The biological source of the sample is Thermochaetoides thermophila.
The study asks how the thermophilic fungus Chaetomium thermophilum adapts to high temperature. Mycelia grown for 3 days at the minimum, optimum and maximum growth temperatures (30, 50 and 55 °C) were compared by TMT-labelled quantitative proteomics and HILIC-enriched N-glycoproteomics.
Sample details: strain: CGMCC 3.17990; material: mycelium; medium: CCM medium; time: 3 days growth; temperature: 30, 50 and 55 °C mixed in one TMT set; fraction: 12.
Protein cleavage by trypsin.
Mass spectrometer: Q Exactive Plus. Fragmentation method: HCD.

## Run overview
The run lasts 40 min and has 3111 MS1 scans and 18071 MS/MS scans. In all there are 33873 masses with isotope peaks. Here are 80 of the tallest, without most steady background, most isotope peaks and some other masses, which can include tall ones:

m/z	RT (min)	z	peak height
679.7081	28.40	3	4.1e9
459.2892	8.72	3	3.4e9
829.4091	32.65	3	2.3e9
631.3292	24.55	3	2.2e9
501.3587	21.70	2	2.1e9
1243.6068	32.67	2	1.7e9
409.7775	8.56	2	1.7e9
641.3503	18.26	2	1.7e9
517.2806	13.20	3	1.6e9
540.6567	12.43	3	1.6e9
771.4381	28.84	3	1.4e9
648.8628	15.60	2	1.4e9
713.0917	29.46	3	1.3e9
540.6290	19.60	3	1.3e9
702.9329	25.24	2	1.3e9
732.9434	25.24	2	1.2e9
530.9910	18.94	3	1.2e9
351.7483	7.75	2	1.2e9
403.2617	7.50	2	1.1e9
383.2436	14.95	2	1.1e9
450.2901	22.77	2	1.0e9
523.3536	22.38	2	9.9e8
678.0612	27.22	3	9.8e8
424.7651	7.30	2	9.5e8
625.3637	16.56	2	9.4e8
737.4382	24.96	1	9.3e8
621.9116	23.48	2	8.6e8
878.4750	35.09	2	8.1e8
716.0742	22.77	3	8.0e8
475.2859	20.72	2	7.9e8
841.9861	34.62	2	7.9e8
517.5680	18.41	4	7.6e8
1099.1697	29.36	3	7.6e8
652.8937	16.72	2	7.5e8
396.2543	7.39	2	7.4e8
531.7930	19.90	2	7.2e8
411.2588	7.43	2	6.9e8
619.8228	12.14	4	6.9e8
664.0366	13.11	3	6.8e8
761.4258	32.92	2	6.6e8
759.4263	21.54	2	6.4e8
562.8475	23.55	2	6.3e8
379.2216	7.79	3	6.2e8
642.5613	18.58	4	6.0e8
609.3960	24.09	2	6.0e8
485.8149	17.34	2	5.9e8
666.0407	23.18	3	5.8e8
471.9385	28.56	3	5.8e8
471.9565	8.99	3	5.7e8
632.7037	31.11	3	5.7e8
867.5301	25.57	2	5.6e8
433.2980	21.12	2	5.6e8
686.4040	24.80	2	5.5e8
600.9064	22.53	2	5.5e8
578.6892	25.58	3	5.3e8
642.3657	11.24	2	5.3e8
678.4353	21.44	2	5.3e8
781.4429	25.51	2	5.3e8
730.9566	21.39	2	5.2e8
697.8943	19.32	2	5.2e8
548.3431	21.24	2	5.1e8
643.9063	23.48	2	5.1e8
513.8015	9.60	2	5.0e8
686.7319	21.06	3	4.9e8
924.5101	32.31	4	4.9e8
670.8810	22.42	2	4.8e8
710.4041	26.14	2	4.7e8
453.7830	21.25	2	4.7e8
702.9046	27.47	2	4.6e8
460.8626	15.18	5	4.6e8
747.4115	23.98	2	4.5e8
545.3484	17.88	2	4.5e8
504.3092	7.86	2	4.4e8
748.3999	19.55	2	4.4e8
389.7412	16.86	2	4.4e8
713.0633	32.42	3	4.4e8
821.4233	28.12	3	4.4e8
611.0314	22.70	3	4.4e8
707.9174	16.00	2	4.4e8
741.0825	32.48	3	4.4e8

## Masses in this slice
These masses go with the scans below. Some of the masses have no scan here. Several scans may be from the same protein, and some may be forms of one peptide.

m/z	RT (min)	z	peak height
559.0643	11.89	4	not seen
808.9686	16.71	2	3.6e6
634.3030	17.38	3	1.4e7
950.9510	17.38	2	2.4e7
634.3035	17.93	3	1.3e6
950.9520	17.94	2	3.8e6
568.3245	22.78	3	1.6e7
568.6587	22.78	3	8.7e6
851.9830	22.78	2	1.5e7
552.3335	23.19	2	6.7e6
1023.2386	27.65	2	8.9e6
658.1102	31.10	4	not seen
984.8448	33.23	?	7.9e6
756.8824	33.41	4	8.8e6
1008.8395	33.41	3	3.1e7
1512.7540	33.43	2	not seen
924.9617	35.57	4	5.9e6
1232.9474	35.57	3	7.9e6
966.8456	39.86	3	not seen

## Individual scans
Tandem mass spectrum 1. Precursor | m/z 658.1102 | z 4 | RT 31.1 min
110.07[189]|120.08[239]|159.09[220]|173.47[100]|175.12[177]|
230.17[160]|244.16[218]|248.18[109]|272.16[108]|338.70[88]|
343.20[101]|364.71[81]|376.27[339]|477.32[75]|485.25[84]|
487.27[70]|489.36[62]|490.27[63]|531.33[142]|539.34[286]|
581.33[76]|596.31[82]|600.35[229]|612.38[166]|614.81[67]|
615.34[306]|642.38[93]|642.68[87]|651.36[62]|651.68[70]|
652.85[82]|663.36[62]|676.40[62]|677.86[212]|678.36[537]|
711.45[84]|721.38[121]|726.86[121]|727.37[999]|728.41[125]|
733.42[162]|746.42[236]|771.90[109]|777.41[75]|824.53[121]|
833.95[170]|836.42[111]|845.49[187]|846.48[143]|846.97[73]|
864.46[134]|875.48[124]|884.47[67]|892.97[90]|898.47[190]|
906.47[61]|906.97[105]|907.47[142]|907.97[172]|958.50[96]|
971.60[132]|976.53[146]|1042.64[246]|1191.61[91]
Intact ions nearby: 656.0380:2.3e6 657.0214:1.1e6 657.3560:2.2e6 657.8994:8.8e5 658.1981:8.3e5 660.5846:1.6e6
Ion assignments: 110.07: H immonium; 230.17: whole tag; 338.70: y3++; 343.20: internal TLQ; 376.27: y1+; 531.33: b3+; 539.34: y2+; 596.31: y8++; 652.85: y9++; 663.36: b10++; 676.40: y3+; 721.38: y10++; 728.41: b5-H2O+; 733.42: y4+; 746.42: b5+; 771.90: y11++; 833.95: b13++; 836.42: y12++; 845.49: b6+; 864.46: y5+; 892.97: y13++; 1191.61: y8+
Ranking:
1) [TMT6plex]-STLQSVIETHINNVMGHYK[TMT6plex] [0.98]
Source protein: Beta-xylanase (CTHT_0050050, G0SBF1, Chaetomium thermophilum)

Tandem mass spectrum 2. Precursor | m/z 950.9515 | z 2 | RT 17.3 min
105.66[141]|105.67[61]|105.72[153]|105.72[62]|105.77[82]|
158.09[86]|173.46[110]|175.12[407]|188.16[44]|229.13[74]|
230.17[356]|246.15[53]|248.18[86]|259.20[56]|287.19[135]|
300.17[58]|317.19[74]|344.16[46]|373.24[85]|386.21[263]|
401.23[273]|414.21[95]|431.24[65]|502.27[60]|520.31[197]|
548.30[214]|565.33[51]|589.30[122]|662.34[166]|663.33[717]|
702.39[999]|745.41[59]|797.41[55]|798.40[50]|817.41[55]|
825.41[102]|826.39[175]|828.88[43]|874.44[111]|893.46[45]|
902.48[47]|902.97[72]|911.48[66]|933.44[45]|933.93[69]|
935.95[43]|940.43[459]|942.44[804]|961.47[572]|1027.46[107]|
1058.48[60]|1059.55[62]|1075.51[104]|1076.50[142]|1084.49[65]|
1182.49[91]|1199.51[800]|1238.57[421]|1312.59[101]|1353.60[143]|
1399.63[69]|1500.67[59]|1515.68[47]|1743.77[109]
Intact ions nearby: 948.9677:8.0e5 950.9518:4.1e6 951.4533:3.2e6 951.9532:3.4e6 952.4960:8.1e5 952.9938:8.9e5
Ion assignments: 158.09: y1-NH3+; 175.12: y1+; 229.13: y2-NH3+; 230.17: whole tag; 246.15: y2+; 259.20: a1+; 287.19: b1+; 300.17: y3-NH3+; 317.19: y3+; 344.16: internal SANA; 373.24: a2+; 401.23: b2+; 414.21: y4-NH3+; 431.24: y4+; 502.27: y5+; 520.31: a3+; 548.30: b3+; 589.30: y6+; 663.33: b4+; 702.39: y7+; 817.41: y8+; 826.39: b5+; 874.44: y9+; 940.43: b6+; 942.44: p-NH3++; 961.47: y10+; 1027.46: b7+; 1058.48: y11-NH3+; 1075.51: y11+; 1084.49: b8+; 1182.49: b9-NH3+; 1199.51: b9+; 1238.57: y12+; 1312.59: b10+; 1353.60: y13+; 1399.63: b11+; 1500.67: y14+
Ranking:
1) [TMT6plex]-GNFN[Deamidated]YNSGDISANAAR [0.98]
Source protein: Beta-xylanase (CTHT_0050050, G0SBF1, Chaetomium thermophilum)

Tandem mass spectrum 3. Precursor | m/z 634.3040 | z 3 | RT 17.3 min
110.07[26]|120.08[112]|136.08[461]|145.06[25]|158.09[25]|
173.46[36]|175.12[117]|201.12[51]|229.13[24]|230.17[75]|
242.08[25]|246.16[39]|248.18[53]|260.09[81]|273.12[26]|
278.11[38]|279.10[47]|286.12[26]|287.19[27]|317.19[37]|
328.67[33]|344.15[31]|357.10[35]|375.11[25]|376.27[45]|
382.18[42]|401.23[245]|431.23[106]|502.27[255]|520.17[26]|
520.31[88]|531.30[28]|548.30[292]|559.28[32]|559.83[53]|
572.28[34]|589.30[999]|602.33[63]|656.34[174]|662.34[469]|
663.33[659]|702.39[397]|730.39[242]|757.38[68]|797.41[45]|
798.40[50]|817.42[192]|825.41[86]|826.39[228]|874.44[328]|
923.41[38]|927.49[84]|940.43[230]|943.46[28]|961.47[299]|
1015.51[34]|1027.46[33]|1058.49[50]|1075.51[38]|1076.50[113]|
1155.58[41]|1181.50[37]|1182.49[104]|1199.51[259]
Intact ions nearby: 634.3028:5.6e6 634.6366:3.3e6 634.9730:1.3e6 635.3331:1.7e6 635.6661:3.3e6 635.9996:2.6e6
Same neutral mass as scan 2, at another charge and at about the same time. Shared peaks include scan 2's y4+, y5+, y6+, y7+, y8+, y9+, y10+ and y11+.
Ion assignments: 120.08: F immonium; 136.08: Y immonium; 145.06: internal SG; 158.09: y1-NH3+; 175.12: y1+; 201.12: internal IS; 229.13: y2-NH3+; 230.17: whole tag; 242.08: internal SGD-H2O; 246.16: y2+; 260.09: internal SGD; 273.12: internal SAN; 278.11: internal YN; 279.10: internal N[Deamidated]Y; 287.19: b1+; 317.19: y3+; 344.15: internal SANA; 401.23: b2+; 431.23: y4+; 502.27: y5+; 520.31: a3+; 548.30: b3+; 572.28: y6-NH3+; 589.30: y6+; 663.33: b4+; 702.39: y7+; 798.40: a5+; 817.42: y8+; 826.39: b5+; 874.44: y9+; 923.41: b6-NH3+; 940.43: b6+; 943.46: y10-H2O+; 961.47: y10+; 1027.46: b7+; 1058.49: y11-NH3+; 1075.51: y11+; 1181.50: b9-H2O+; 1182.49: b9-NH3+; 1199.51: b9+
Ranking:
1) [TMT6plex]-GNFN[Deamidated]YNSGDISANAAR [0.70]
2) [TMT6plex]-GNFNYN[Deamidated]SGDISANAAR [0.25]
The fragments leave the site open.
Source protein: Beta-xylanase (CTHT_0050050, G0SBF1, Chaetomium thermophilum)

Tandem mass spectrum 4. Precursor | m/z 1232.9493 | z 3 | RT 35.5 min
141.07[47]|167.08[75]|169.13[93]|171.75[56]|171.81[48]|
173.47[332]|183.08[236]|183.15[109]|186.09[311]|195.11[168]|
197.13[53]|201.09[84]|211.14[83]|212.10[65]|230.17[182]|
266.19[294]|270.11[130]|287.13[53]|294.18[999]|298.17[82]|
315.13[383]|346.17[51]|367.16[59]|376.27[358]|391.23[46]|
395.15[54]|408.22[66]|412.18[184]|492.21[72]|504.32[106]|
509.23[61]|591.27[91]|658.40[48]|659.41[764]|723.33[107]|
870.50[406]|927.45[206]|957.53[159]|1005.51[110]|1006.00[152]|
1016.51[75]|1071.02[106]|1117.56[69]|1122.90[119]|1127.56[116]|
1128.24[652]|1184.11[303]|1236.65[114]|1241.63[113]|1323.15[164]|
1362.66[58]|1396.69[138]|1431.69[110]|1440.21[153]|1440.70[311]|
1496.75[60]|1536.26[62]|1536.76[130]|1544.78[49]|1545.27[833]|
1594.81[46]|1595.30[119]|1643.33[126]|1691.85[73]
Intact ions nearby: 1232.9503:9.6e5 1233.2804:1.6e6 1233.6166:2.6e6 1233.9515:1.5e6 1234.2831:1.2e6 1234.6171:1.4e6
Ion assignments: 169.13: internal PV-CO; 183.08: b2-H2O+; 183.15: internal PI-CO; 186.09: internal AN; 195.11: internal PP; 197.13: internal PV; 201.09: b2+; 211.14: internal PI; 212.10: internal NP; 230.17: whole tag; 287.13: a3+; 294.18: internal PPV; 298.17: internal PIS; 315.13: b3+; 376.27: y1+; 391.23: internal PPVP; 395.15: b4-NH3+; 408.22: internal NPPV; 412.18: b4+; 492.21: b5-NH3+; 504.32: internal PPVPI; 509.23: b5+; 591.27: b6-NH3+; 659.41: y3+; 723.33: internal PISFYD; 870.50: y5+; 927.45: y14++; 957.53: y6+; 1005.51: y15++; 1006.00: y15++ isotope; 1071.02: y16++; 1117.56: y7+; 1127.56: y17++; 1128.24: y27+++; 1184.11: y18++; 1241.63: y19++; 1323.15: y20++; 1396.69: y21++; 1431.69: y10+; 1440.21: y22++; 1440.70: y22++ isotope; 1496.75: y23++; 1536.26: y24-H2O++; 1536.76: y24-NH3++; 1545.27: y24++; 1594.81: y25++; 1595.30: y25++ isotope; 1643.33: y26++; 1691.85: y27++
Ranking:
1) [Acetyl]-SANPPVPISFYDIIMRPPVEENAC[Carbamidomethyl]SPNPWK[TMT6plex] [0.99]
Source protein: GST N-terminal domain-containing protein (CTHT_0068990, G0SH75, Chaetomium thermophilum)

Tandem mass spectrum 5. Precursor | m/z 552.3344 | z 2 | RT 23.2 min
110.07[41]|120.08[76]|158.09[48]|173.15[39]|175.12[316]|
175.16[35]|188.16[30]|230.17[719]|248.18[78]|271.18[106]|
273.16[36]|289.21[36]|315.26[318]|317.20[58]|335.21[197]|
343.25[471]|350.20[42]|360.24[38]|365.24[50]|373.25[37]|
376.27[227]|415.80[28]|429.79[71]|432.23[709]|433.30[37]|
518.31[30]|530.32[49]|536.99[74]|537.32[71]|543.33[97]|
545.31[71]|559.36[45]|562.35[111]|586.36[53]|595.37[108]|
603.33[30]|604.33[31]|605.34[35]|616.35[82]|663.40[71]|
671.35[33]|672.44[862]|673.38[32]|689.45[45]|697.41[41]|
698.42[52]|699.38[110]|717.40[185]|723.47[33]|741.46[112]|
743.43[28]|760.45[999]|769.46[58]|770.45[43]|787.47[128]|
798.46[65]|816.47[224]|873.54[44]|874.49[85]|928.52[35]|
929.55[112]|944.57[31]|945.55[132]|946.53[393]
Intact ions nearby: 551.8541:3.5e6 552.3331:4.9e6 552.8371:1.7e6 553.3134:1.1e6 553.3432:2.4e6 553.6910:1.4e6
Ion assignments: 158.09: y1-NH3+; 175.12: y1+; 230.17: whole tag; 271.18: y2-NH3+; 289.21: a1+; 317.20: b1+; 432.23: b2+; 543.33: p-H2O++; 545.31: b3+; 559.36: y5+; 616.35: b4+; 672.44: y6+; 699.38: b5-H2O+; 717.40: b5+; 769.46: y7-H2O+; 787.47: y7+; 798.46: b6-H2O+; 816.47: b6+; 929.55: b7+
Ranking:
1) [TMT6plex]-SN[Deamidated]LATVLR [0.99]
Source protein: Beta-xylanase (CTHT_0050050, G0SBF1, Chaetomium thermophilum)

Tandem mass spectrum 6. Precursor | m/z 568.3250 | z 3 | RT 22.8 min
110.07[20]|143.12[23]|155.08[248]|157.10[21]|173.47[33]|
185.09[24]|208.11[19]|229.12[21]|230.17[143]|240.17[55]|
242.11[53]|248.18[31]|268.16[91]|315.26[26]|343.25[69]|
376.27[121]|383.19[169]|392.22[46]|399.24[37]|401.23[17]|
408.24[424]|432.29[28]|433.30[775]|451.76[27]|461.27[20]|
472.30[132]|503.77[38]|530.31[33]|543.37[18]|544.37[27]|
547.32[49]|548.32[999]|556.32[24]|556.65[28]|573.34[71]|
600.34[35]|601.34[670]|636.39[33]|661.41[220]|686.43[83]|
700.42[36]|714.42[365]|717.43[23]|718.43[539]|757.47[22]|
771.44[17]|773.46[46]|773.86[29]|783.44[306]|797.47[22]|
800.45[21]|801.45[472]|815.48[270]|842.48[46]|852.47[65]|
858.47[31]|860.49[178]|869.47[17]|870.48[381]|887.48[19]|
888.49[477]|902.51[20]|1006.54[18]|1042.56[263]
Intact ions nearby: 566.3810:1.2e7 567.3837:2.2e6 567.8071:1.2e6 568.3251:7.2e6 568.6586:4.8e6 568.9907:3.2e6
Ion assignments: 155.08: internal PG; 157.10: internal SP-CO; 185.09: internal SP; 229.12: internal LD; 230.17: whole tag; 242.11: internal SPG; 268.16: internal PGL; 315.26: a1+; 343.25: b1+; 376.27: y1+; 383.19: internal PGLD; 399.24: y6-H2O++; 408.24: y6++; 433.30: y2+; 451.76: y7++; 472.30: b2+; 530.31: y3-H2O+; 548.32: y3+; 573.34: a3+; 601.34: b3+; 661.41: y4+; 686.43: a4+; 700.42: y5-H2O+; 714.42: b4+; 718.43: y5+; 773.46: a5+; 783.44: b5-H2O+; 797.47: y6-H2O+; 801.45: b5+; 815.48: y6+; 860.49: a6+; 870.48: b6-H2O+; 888.49: b6+; 902.51: y7+; 1042.56: b8+
Ranking:
1) [TMT6plex]-LEEISSPGLDGK[TMT6plex] [0.99]
Source protein: Ribonucleoside-diphosphate reductase (CTHT_0007080, G0RYL1, Chaetomium thermophilum)

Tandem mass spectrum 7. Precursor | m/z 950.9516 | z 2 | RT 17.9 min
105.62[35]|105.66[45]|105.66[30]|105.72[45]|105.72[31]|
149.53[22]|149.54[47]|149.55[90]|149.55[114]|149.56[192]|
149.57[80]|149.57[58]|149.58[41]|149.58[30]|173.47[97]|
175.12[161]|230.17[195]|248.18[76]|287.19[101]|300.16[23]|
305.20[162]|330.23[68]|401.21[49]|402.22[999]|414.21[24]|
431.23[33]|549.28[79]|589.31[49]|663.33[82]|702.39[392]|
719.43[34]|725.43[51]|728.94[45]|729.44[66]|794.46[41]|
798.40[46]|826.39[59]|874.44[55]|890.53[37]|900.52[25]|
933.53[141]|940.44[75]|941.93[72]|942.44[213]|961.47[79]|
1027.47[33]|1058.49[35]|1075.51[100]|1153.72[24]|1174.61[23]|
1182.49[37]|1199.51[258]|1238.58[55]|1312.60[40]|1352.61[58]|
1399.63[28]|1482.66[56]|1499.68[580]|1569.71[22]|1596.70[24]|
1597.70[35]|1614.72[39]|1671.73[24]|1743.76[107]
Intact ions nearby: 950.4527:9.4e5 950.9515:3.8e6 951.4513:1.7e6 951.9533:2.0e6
Same precursor as scan 2. A modification may sit on another residue here, which would move the fragments between the two sites. Shared peaks include that scan's y1+, y4+, y6+, y7+, y9+, y10+, y11+ and y12+.
Ion assignments: 175.12: y1+; 230.17: whole tag; 287.19: b1+; 300.16: y3-NH3+; 402.22: b2+; 414.21: y4-NH3+; 431.23: y4+; 549.28: b3+; 589.31: y6+; 663.33: b4+; 702.39: y7+; 798.40: a5+; 826.39: b5+; 874.44: y9+; 940.44: b6+; 942.44: p-NH3++; 961.47: y10+; 1027.47: b7+; 1058.49: y11-NH3+; 1075.51: y11+; 1182.49: b9-NH3+; 1199.51: b9+; 1238.58: y12+; 1312.60: b10+; 1352.61: y13+; 1399.63: b11+; 1482.66: y14-NH3+; 1499.68: y14+; 1596.70: y15-H2O+; 1597.70: y15-NH3+; 1614.72: y15+
Ranking:
1) [TMT6plex]-GN[Deamidated]FNYNSGDISANAAR [0.99]
Source protein: Beta-xylanase (CTHT_0050050, G0SBF1, Chaetomium thermophilum)

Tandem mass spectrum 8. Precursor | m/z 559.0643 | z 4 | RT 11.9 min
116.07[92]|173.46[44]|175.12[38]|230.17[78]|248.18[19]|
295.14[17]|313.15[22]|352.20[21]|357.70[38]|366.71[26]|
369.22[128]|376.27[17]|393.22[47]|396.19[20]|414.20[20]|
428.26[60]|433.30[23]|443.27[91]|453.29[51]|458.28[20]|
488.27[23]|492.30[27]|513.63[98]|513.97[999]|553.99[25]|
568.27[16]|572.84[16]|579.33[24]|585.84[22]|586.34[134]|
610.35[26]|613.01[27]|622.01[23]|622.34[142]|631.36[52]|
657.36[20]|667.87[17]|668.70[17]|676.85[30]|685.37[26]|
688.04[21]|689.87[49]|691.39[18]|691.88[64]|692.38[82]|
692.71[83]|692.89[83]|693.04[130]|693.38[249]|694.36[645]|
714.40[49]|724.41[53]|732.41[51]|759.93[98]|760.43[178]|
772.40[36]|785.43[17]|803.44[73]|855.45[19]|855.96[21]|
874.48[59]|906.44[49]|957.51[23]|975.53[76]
Ion assignments: 175.12: y1+; 230.17: whole tag; 352.20: y3-NH3+; 369.22: y3+; 428.26: y5++; 443.27: y7+++; 492.30: b2+; 513.97: y9+++; 579.33: b3+; 622.34: b10+++; 685.37: internal DPDK[TMT6plex]; 689.87: b8++; 694.36: b4+; 906.44: b6+
Ranking:
1) [TMT6plex]-YVSDPDK[TMT6plex]DK[TMT6plex]EPPR [0.75]
Source protein: CAP-Gly domain-containing protein (CTHT_0073180, G0SHS3, Chaetomium thermophilum), if the peptide is right

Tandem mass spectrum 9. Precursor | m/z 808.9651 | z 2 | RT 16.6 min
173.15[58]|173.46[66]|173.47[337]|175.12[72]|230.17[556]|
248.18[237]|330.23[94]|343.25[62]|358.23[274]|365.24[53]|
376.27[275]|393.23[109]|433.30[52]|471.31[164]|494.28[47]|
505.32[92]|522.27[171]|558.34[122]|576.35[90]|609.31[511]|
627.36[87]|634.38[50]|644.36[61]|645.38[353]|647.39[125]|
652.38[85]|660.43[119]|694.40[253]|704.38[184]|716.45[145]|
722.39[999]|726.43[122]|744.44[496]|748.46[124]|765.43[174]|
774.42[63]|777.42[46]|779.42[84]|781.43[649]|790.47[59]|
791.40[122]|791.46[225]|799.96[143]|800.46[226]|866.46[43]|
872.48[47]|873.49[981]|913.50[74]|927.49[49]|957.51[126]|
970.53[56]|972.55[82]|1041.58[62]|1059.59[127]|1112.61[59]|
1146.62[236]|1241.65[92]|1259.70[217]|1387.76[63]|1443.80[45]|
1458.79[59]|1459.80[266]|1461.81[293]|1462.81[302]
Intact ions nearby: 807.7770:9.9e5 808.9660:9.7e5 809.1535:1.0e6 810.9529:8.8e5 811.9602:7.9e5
Ion assignments: 230.17: whole tag; 330.23: a1+; 358.23: b1+; 376.27: y1+; 471.31: b2+; 505.32: y2+; 558.34: b3+; 576.35: y3+; 627.36: b4-H2O+; 645.38: b4+; 647.39: y4+; 716.45: a5+; 726.43: b5-H2O+; 744.44: b5+; 799.96: p-H2O++; 800.46: p-H2O++ isotope; 873.49: y6+; 970.53: b7+; 972.55: y7+; 1041.58: b8+; 1059.59: y8+; 1112.61: b9+; 1146.62: y9+; 1241.65: b10+; 1259.70: y10+
Ranking:
1) [TMT6plex]-QLSSVPEAAEK[TMT6plex] [0.99]
Source protein: CAP-Gly domain-containing protein (CTHT_0073180, G0SHS3, Chaetomium thermophilum)

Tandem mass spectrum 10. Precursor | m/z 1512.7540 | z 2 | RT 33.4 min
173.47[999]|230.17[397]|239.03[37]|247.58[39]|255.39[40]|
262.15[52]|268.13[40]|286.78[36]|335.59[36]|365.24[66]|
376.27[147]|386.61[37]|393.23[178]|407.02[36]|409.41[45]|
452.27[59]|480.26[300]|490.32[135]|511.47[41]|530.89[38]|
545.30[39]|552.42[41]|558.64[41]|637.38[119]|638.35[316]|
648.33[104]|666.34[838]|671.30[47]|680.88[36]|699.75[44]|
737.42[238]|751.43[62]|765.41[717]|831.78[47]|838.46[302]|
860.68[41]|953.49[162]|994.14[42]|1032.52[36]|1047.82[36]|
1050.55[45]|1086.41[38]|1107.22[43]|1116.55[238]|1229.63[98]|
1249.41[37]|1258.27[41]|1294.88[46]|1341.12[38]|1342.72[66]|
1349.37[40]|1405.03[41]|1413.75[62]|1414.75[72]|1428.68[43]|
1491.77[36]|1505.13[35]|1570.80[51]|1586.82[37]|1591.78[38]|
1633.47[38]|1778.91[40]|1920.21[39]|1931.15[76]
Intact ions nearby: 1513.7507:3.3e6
Ion assignments: 230.17: whole tag; 365.24: a1+; 376.27: y1+; 393.23: b1+; 452.27: a2+; 480.26: b2+; 490.32: y2+; 637.38: y3+; 638.35: a3+; 648.33: b3-H2O+; 666.34: b3+; 737.42: a4+; 751.43: y4+; 765.41: b4+; 838.46: y5+; 953.49: y6+; 1050.55: b7+; 1116.55: y7+; 1229.63: y8+; 1342.72: y9+; 1413.75: y10+; 1414.75: y10+ isotope
Ranking:
1) [TMT6plex]-YSWVPSTFNGAGDALIYDSNFNK[TMT6plex] [0.99]
Source protein: Beta-xylanase (CTHT_0050050, G0SBF1, Chaetomium thermophilum)

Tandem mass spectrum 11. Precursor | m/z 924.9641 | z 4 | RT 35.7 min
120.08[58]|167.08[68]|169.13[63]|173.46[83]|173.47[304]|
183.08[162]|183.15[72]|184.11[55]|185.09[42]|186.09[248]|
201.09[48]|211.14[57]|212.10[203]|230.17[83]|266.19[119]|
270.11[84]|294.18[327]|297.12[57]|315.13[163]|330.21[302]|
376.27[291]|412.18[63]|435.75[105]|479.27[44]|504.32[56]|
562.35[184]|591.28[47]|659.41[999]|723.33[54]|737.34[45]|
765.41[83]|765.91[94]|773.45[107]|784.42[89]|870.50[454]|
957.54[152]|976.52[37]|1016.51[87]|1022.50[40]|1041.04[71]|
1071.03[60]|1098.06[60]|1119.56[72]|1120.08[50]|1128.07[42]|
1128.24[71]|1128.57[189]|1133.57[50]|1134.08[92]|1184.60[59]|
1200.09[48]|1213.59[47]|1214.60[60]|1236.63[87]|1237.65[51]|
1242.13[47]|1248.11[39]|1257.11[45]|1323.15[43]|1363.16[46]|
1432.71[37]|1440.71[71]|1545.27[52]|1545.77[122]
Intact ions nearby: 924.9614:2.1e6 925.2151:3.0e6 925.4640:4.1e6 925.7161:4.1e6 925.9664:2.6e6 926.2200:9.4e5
Same neutral mass as scan 4, at another charge and at about the same time. The peaks in common include scan 4's y1+, y3+, y5+, y6+, y16++, y20++, y24++ and y27+++.
Ion assignments: 120.08: F immonium; 167.08: internal SP-H2O; 183.08: b2-H2O+; 183.15: internal PI-CO; 184.11: internal NP-CO; 185.09: internal SP; 186.09: internal AN; 201.09: b2+; 211.14: internal PI; 212.10: internal NP; 230.17: whole tag; 294.18: internal PPV; 297.12: b3-H2O+; 315.13: b3+; 330.21: y3++; 376.27: y1+; 412.18: b4+; 435.75: y5++; 479.27: y6++; 504.32: internal PPVPI; 562.35: y2+; 591.28: b6-NH3+; 659.41: y3+; 723.33: internal PISFYD; 773.45: y4+; 870.50: y5+; 957.54: y6+; 1071.03: y16++; 1128.24: y27+++; 1128.57: y27+++ isotope; 1133.57: b20++; 1134.08: b20++ isotope; 1323.15: y20++; 1545.27: y24++; 1545.77: y24++ isotope
Ranking:
1) [Acetyl]-SANPPVPISFYDIIMRPPVEENAC[Carbamidomethyl]SPNPWK[TMT6plex] [0.90]
Source protein: GST N-terminal domain-containing protein (CTHT_0068990, G0SH75, Chaetomium thermophilum)

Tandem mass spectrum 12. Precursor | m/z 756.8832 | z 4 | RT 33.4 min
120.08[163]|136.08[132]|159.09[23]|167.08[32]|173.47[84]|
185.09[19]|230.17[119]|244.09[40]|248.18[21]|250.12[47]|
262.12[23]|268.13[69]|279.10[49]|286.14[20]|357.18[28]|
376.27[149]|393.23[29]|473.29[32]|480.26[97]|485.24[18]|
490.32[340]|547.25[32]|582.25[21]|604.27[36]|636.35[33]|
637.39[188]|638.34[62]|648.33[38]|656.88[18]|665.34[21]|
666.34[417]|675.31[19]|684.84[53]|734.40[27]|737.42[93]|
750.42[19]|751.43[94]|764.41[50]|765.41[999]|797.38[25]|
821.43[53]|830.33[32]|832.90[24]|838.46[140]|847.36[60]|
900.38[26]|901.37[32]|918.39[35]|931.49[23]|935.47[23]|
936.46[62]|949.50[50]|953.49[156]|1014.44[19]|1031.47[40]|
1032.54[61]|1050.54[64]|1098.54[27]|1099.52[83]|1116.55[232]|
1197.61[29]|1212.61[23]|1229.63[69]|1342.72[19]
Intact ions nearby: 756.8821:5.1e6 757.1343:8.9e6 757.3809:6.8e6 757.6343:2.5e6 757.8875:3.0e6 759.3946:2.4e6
The same neutral mass as scan 10, at another charge and at about the same time. Recurring here: that scan's y2+, y3+, y4+, y5+, y6+, y7+, y8+ and y9+.
Ion assignments: 120.08: F immonium; 136.08: Y immonium; 159.09: W immonium; 167.08: internal PS-H2O; 185.09: internal PS; 230.17: whole tag; 244.09: internal AGD; 262.12: internal FN; 268.13: internal PST-H2O; 279.10: internal YD; 286.14: internal PST; 357.18: internal GDAL; 376.27: y1+; 393.23: b1+; 473.29: y2-NH3+; 480.26: b2+; 490.32: y2+; 547.25: internal PSTFN; 604.27: internal PSTFNG; 637.39: y3+; 648.33: b3-H2O+; 666.34: b3+; 734.40: y4-NH3+; 737.42: a4+; 751.43: y4+; 765.41: b4+; 821.43: y5-NH3+; 838.46: y5+; 931.49: b6-H2O+; 935.47: y6-H2O+; 936.46: y6-NH3+; 949.50: b6+; 953.49: y6+; 1032.54: b7-H2O+; 1050.54: b7+; 1098.54: y7-H2O+; 1099.52: y7-NH3+; 1116.55: y7+; 1197.61: b8+; 1212.61: y8-NH3+; 1229.63: y8+; 1342.72: y9+
Ranking:
1) [TMT6plex]-YSWVPSTFNGAGDALIYDSNFNK[TMT6plex] [0.99]
Source protein: Beta-xylanase (CTHT_0050050, G0SBF1, Chaetomium thermophilum)

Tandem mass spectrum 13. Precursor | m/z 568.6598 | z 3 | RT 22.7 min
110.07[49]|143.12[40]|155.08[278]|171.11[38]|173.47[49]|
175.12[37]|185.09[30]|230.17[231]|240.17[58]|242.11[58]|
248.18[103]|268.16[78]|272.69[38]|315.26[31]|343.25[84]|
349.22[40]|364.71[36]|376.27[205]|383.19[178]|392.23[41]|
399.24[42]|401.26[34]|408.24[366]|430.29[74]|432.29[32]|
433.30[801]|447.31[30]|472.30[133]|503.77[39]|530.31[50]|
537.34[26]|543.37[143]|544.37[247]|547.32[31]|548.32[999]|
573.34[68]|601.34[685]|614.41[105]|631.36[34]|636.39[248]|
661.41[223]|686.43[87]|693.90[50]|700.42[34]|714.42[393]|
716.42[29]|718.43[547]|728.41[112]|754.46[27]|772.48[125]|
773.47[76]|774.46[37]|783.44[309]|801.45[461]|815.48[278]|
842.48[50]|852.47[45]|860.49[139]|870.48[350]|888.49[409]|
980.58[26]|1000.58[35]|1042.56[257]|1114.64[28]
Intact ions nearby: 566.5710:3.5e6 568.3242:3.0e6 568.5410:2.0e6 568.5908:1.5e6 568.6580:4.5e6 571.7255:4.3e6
Ion assignments: 143.12: internal GL-CO; 155.08: internal PG; 171.11: internal GL; 185.09: internal SP; 230.17: whole tag; 242.11: internal SPG; 268.16: internal PGL; 315.26: a1+; 343.25: b1+; 376.27: y1+; 383.19: internal PGLD; 399.24: y6-H2O++; 408.24: y6++; 433.30: y2+; 472.30: b2+; 530.31: y3-H2O+; 548.32: y3+; 573.34: a3+; 601.34: b3+; 661.41: y4+; 686.43: a4+; 700.42: y5-H2O+; 714.42: b4+; 718.43: y5+; 783.44: b5-H2O+; 801.45: b5+; 815.48: y6+; 860.49: a6+; 870.48: b6-H2O+; 888.49: b6+; 1042.56: b8+
Ranking:
1) [TMT6plex]-LEEISSPGLDGK[TMT6plex] with an M+1 precursor [0.99]
Source protein: Ribonucleoside-diphosphate reductase (CTHT_0007080, G0RYL1, Chaetomium thermophilum)

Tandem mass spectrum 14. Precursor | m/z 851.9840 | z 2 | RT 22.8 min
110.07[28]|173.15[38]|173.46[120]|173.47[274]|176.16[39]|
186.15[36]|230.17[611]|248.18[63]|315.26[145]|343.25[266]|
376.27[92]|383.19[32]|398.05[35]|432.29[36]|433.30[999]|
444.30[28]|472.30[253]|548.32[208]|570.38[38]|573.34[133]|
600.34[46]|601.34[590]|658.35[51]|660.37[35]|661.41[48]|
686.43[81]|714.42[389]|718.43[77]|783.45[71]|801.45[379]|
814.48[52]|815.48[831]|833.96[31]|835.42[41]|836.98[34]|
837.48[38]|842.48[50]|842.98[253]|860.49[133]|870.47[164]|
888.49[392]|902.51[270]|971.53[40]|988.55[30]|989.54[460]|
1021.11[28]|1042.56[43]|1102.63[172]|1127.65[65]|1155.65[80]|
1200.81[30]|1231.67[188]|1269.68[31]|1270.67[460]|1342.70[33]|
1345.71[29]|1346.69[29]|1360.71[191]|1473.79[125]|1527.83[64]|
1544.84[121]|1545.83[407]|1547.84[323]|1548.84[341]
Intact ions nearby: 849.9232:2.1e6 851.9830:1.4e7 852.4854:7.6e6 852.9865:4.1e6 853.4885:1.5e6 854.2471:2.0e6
The same neutral mass as scan 6, in a different charge state and at about the same time. Recurring here: that scan's b8+, y1+, y2+, y3+, y4+, y5+, y6+ and y7+.
Ion assignments: 230.17: whole tag; 315.26: a1+; 343.25: b1+; 376.27: y1+; 383.19: internal PGLD; 433.30: y2+; 444.30: a2+; 472.30: b2+; 548.32: y3+; 573.34: a3+; 601.34: b3+; 661.41: y4+; 686.43: a4+; 714.42: b4+; 718.43: y5+; 783.45: b5-H2O+; 801.45: b5+; 815.48: y6+; 842.98: p-H2O++; 860.49: a6+; 870.47: b6-H2O+; 888.49: b6+; 902.51: y7+; 971.53: y8-H2O+; 989.54: y8+; 1042.56: b8+; 1102.63: y9+; 1127.65: a9+; 1155.65: b9+; 1231.67: y10+; 1270.67: b10+; 1342.70: y11-H2O+; 1360.71: y11+
Ranking:
1) [TMT6plex]-LEEISSPGLDGK[TMT6plex] [0.99]
Source protein: Ribonucleoside-diphosphate reductase (CTHT_0007080, G0RYL1, Chaetomium thermophilum)

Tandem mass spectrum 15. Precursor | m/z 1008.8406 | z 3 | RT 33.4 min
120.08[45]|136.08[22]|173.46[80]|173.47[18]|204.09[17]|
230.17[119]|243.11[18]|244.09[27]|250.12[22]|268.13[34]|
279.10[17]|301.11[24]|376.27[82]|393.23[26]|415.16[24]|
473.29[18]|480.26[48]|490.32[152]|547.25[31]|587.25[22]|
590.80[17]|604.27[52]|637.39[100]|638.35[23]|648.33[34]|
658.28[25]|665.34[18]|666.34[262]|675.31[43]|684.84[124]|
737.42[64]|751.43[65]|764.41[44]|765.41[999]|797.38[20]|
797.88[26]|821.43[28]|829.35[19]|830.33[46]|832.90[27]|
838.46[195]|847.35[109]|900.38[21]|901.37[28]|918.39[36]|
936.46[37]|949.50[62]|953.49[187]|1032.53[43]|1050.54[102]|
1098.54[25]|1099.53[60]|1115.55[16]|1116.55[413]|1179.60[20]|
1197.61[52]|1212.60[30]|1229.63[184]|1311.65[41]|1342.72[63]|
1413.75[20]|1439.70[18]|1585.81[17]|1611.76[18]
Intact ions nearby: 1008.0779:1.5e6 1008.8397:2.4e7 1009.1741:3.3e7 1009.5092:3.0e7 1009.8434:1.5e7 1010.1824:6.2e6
The same neutral mass as scan 12, at another charge and at about the same time. The peaks in common include that scan's y2+, y3+, y4+, y5+, y6+, y7+, y8+ and y9+.
Ion assignments: 120.08: F immonium; 136.08: Y immonium; 230.17: whole tag; 243.11: internal NGA; 244.09: internal AGD; 279.10: internal YD; 301.11: internal GAGD; 376.27: y1+; 393.23: b1+; 473.29: y2-NH3+; 480.26: b2+; 490.32: y2+; 547.25: internal PSTFN; 604.27: internal PSTFNG; 637.39: y3+; 638.35: a3+; 648.33: b3-H2O+; 666.34: b3+; 737.42: a4+; 751.43: y4+; 765.41: b4+; 821.43: y5-NH3+; 838.46: y5+; 936.46: y6-NH3+; 949.50: b6+; 953.49: y6+; 1032.53: b7-H2O+; 1050.54: b7+; 1098.54: y7-H2O+; 1099.53: y7-NH3+; 1116.55: y7+; 1179.60: b8-H2O+; 1197.61: b8+; 1212.60: y8-NH3+; 1229.63: y8+; 1311.65: b9+; 1342.72: y9+; 1413.75: y10+; 1439.70: b11+; 1585.81: y12+; 1611.76: b13+
Ranking:
1) [TMT6plex]-YSWVPSTFNGAGDALIYDSNFNK[TMT6plex] [0.99]
Source protein: Beta-xylanase (CTHT_0050050, G0SBF1, Chaetomium thermophilum)

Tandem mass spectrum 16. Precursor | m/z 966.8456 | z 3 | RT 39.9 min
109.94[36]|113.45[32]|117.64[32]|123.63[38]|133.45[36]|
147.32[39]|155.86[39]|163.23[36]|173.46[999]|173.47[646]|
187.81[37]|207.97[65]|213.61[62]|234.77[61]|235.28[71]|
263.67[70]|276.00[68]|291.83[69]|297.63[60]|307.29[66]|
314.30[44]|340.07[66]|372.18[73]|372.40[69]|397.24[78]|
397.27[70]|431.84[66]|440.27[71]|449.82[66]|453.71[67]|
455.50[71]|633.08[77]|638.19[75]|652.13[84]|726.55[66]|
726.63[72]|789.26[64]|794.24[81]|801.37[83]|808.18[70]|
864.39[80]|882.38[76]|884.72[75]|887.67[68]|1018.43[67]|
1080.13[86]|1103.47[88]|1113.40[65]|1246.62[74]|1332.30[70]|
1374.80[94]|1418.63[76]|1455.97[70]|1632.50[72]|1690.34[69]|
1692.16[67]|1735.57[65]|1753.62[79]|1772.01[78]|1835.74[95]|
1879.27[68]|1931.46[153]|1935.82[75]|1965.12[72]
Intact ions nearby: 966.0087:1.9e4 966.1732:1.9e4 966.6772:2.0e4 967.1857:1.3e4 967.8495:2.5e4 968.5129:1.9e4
Ion assignments: no assignments
Ranking: unidentified

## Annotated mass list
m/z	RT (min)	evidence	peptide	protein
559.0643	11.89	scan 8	[TMT6plex]-YVSDPDK[TMT6plex]DK[TMT6plex]EPPR (uncertain)	CAP-Gly domain-containing protein (G0SHS3), if the peptide is right
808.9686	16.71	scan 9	[TMT6plex]-QLSSVPEAAEK[TMT6plex]	CAP-Gly domain-containing protein (G0SHS3)
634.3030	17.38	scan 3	[TMT6plex]-GNFN[Deamidated]YNSGDISANAAR (site uncertain)	Beta-xylanase (G0SBF1)
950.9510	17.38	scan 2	[TMT6plex]-GNFN[Deamidated]YNSGDISANAAR	Beta-xylanase (G0SBF1)
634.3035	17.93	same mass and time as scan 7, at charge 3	[TMT6plex]-GN[Deamidated]FNYNSGDISANAAR	Beta-xylanase (G0SBF1)
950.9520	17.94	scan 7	[TMT6plex]-GN[Deamidated]FNYNSGDISANAAR	Beta-xylanase (G0SBF1)
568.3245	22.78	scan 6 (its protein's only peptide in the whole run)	[TMT6plex]-LEEISSPGLDGK[TMT6plex]	Ribonucleoside-diphosphate reductase (G0RYL1) (rests on one peptide)
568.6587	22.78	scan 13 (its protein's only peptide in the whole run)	[TMT6plex]-LEEISSPGLDGK[TMT6plex] with an M+1 precursor	Ribonucleoside-diphosphate reductase (G0RYL1) (rests on one peptide)
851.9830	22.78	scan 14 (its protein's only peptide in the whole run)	[TMT6plex]-LEEISSPGLDGK[TMT6plex]	Ribonucleoside-diphosphate reductase (G0RYL1) (rests on one peptide)
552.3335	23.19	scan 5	[TMT6plex]-SN[Deamidated]LATVLR	Beta-xylanase (G0SBF1)
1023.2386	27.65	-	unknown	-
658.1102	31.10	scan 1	[TMT6plex]-STLQSVIETHINNVMGHYK[TMT6plex]	Beta-xylanase (G0SBF1)
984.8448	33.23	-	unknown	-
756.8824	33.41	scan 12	[TMT6plex]-YSWVPSTFNGAGDALIYDSNFNK[TMT6plex]	Beta-xylanase (G0SBF1)
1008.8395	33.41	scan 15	[TMT6plex]-YSWVPSTFNGAGDALIYDSNFNK[TMT6plex]	Beta-xylanase (G0SBF1)
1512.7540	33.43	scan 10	[TMT6plex]-YSWVPSTFNGAGDALIYDSNFNK[TMT6plex]	Beta-xylanase (G0SBF1)
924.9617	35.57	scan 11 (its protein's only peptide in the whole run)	[Acetyl]-SANPPVPISFYDIIMRPPVEENAC[Carbamidomethyl]SPNPWK[TMT6plex]	GST N-terminal domain-containing protein (G0SH75) (rests on one peptide)
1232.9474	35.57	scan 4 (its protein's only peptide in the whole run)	[Acetyl]-SANPPVPISFYDIIMRPPVEENAC[Carbamidomethyl]SPNPWK[TMT6plex]	GST N-terminal domain-containing protein (G0SH75) (rests on one peptide)
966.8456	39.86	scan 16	unknown	-

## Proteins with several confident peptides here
- Scans 1, 2, 3, 5, 7, 10, 12 and 15: 4 peptides of Beta-xylanase (CTHT_0050050, G0SBF1, Chaetomium thermophilum). These scans cover residues 77-92, 121-139, 237-244 and 304-326 of its 628 residues.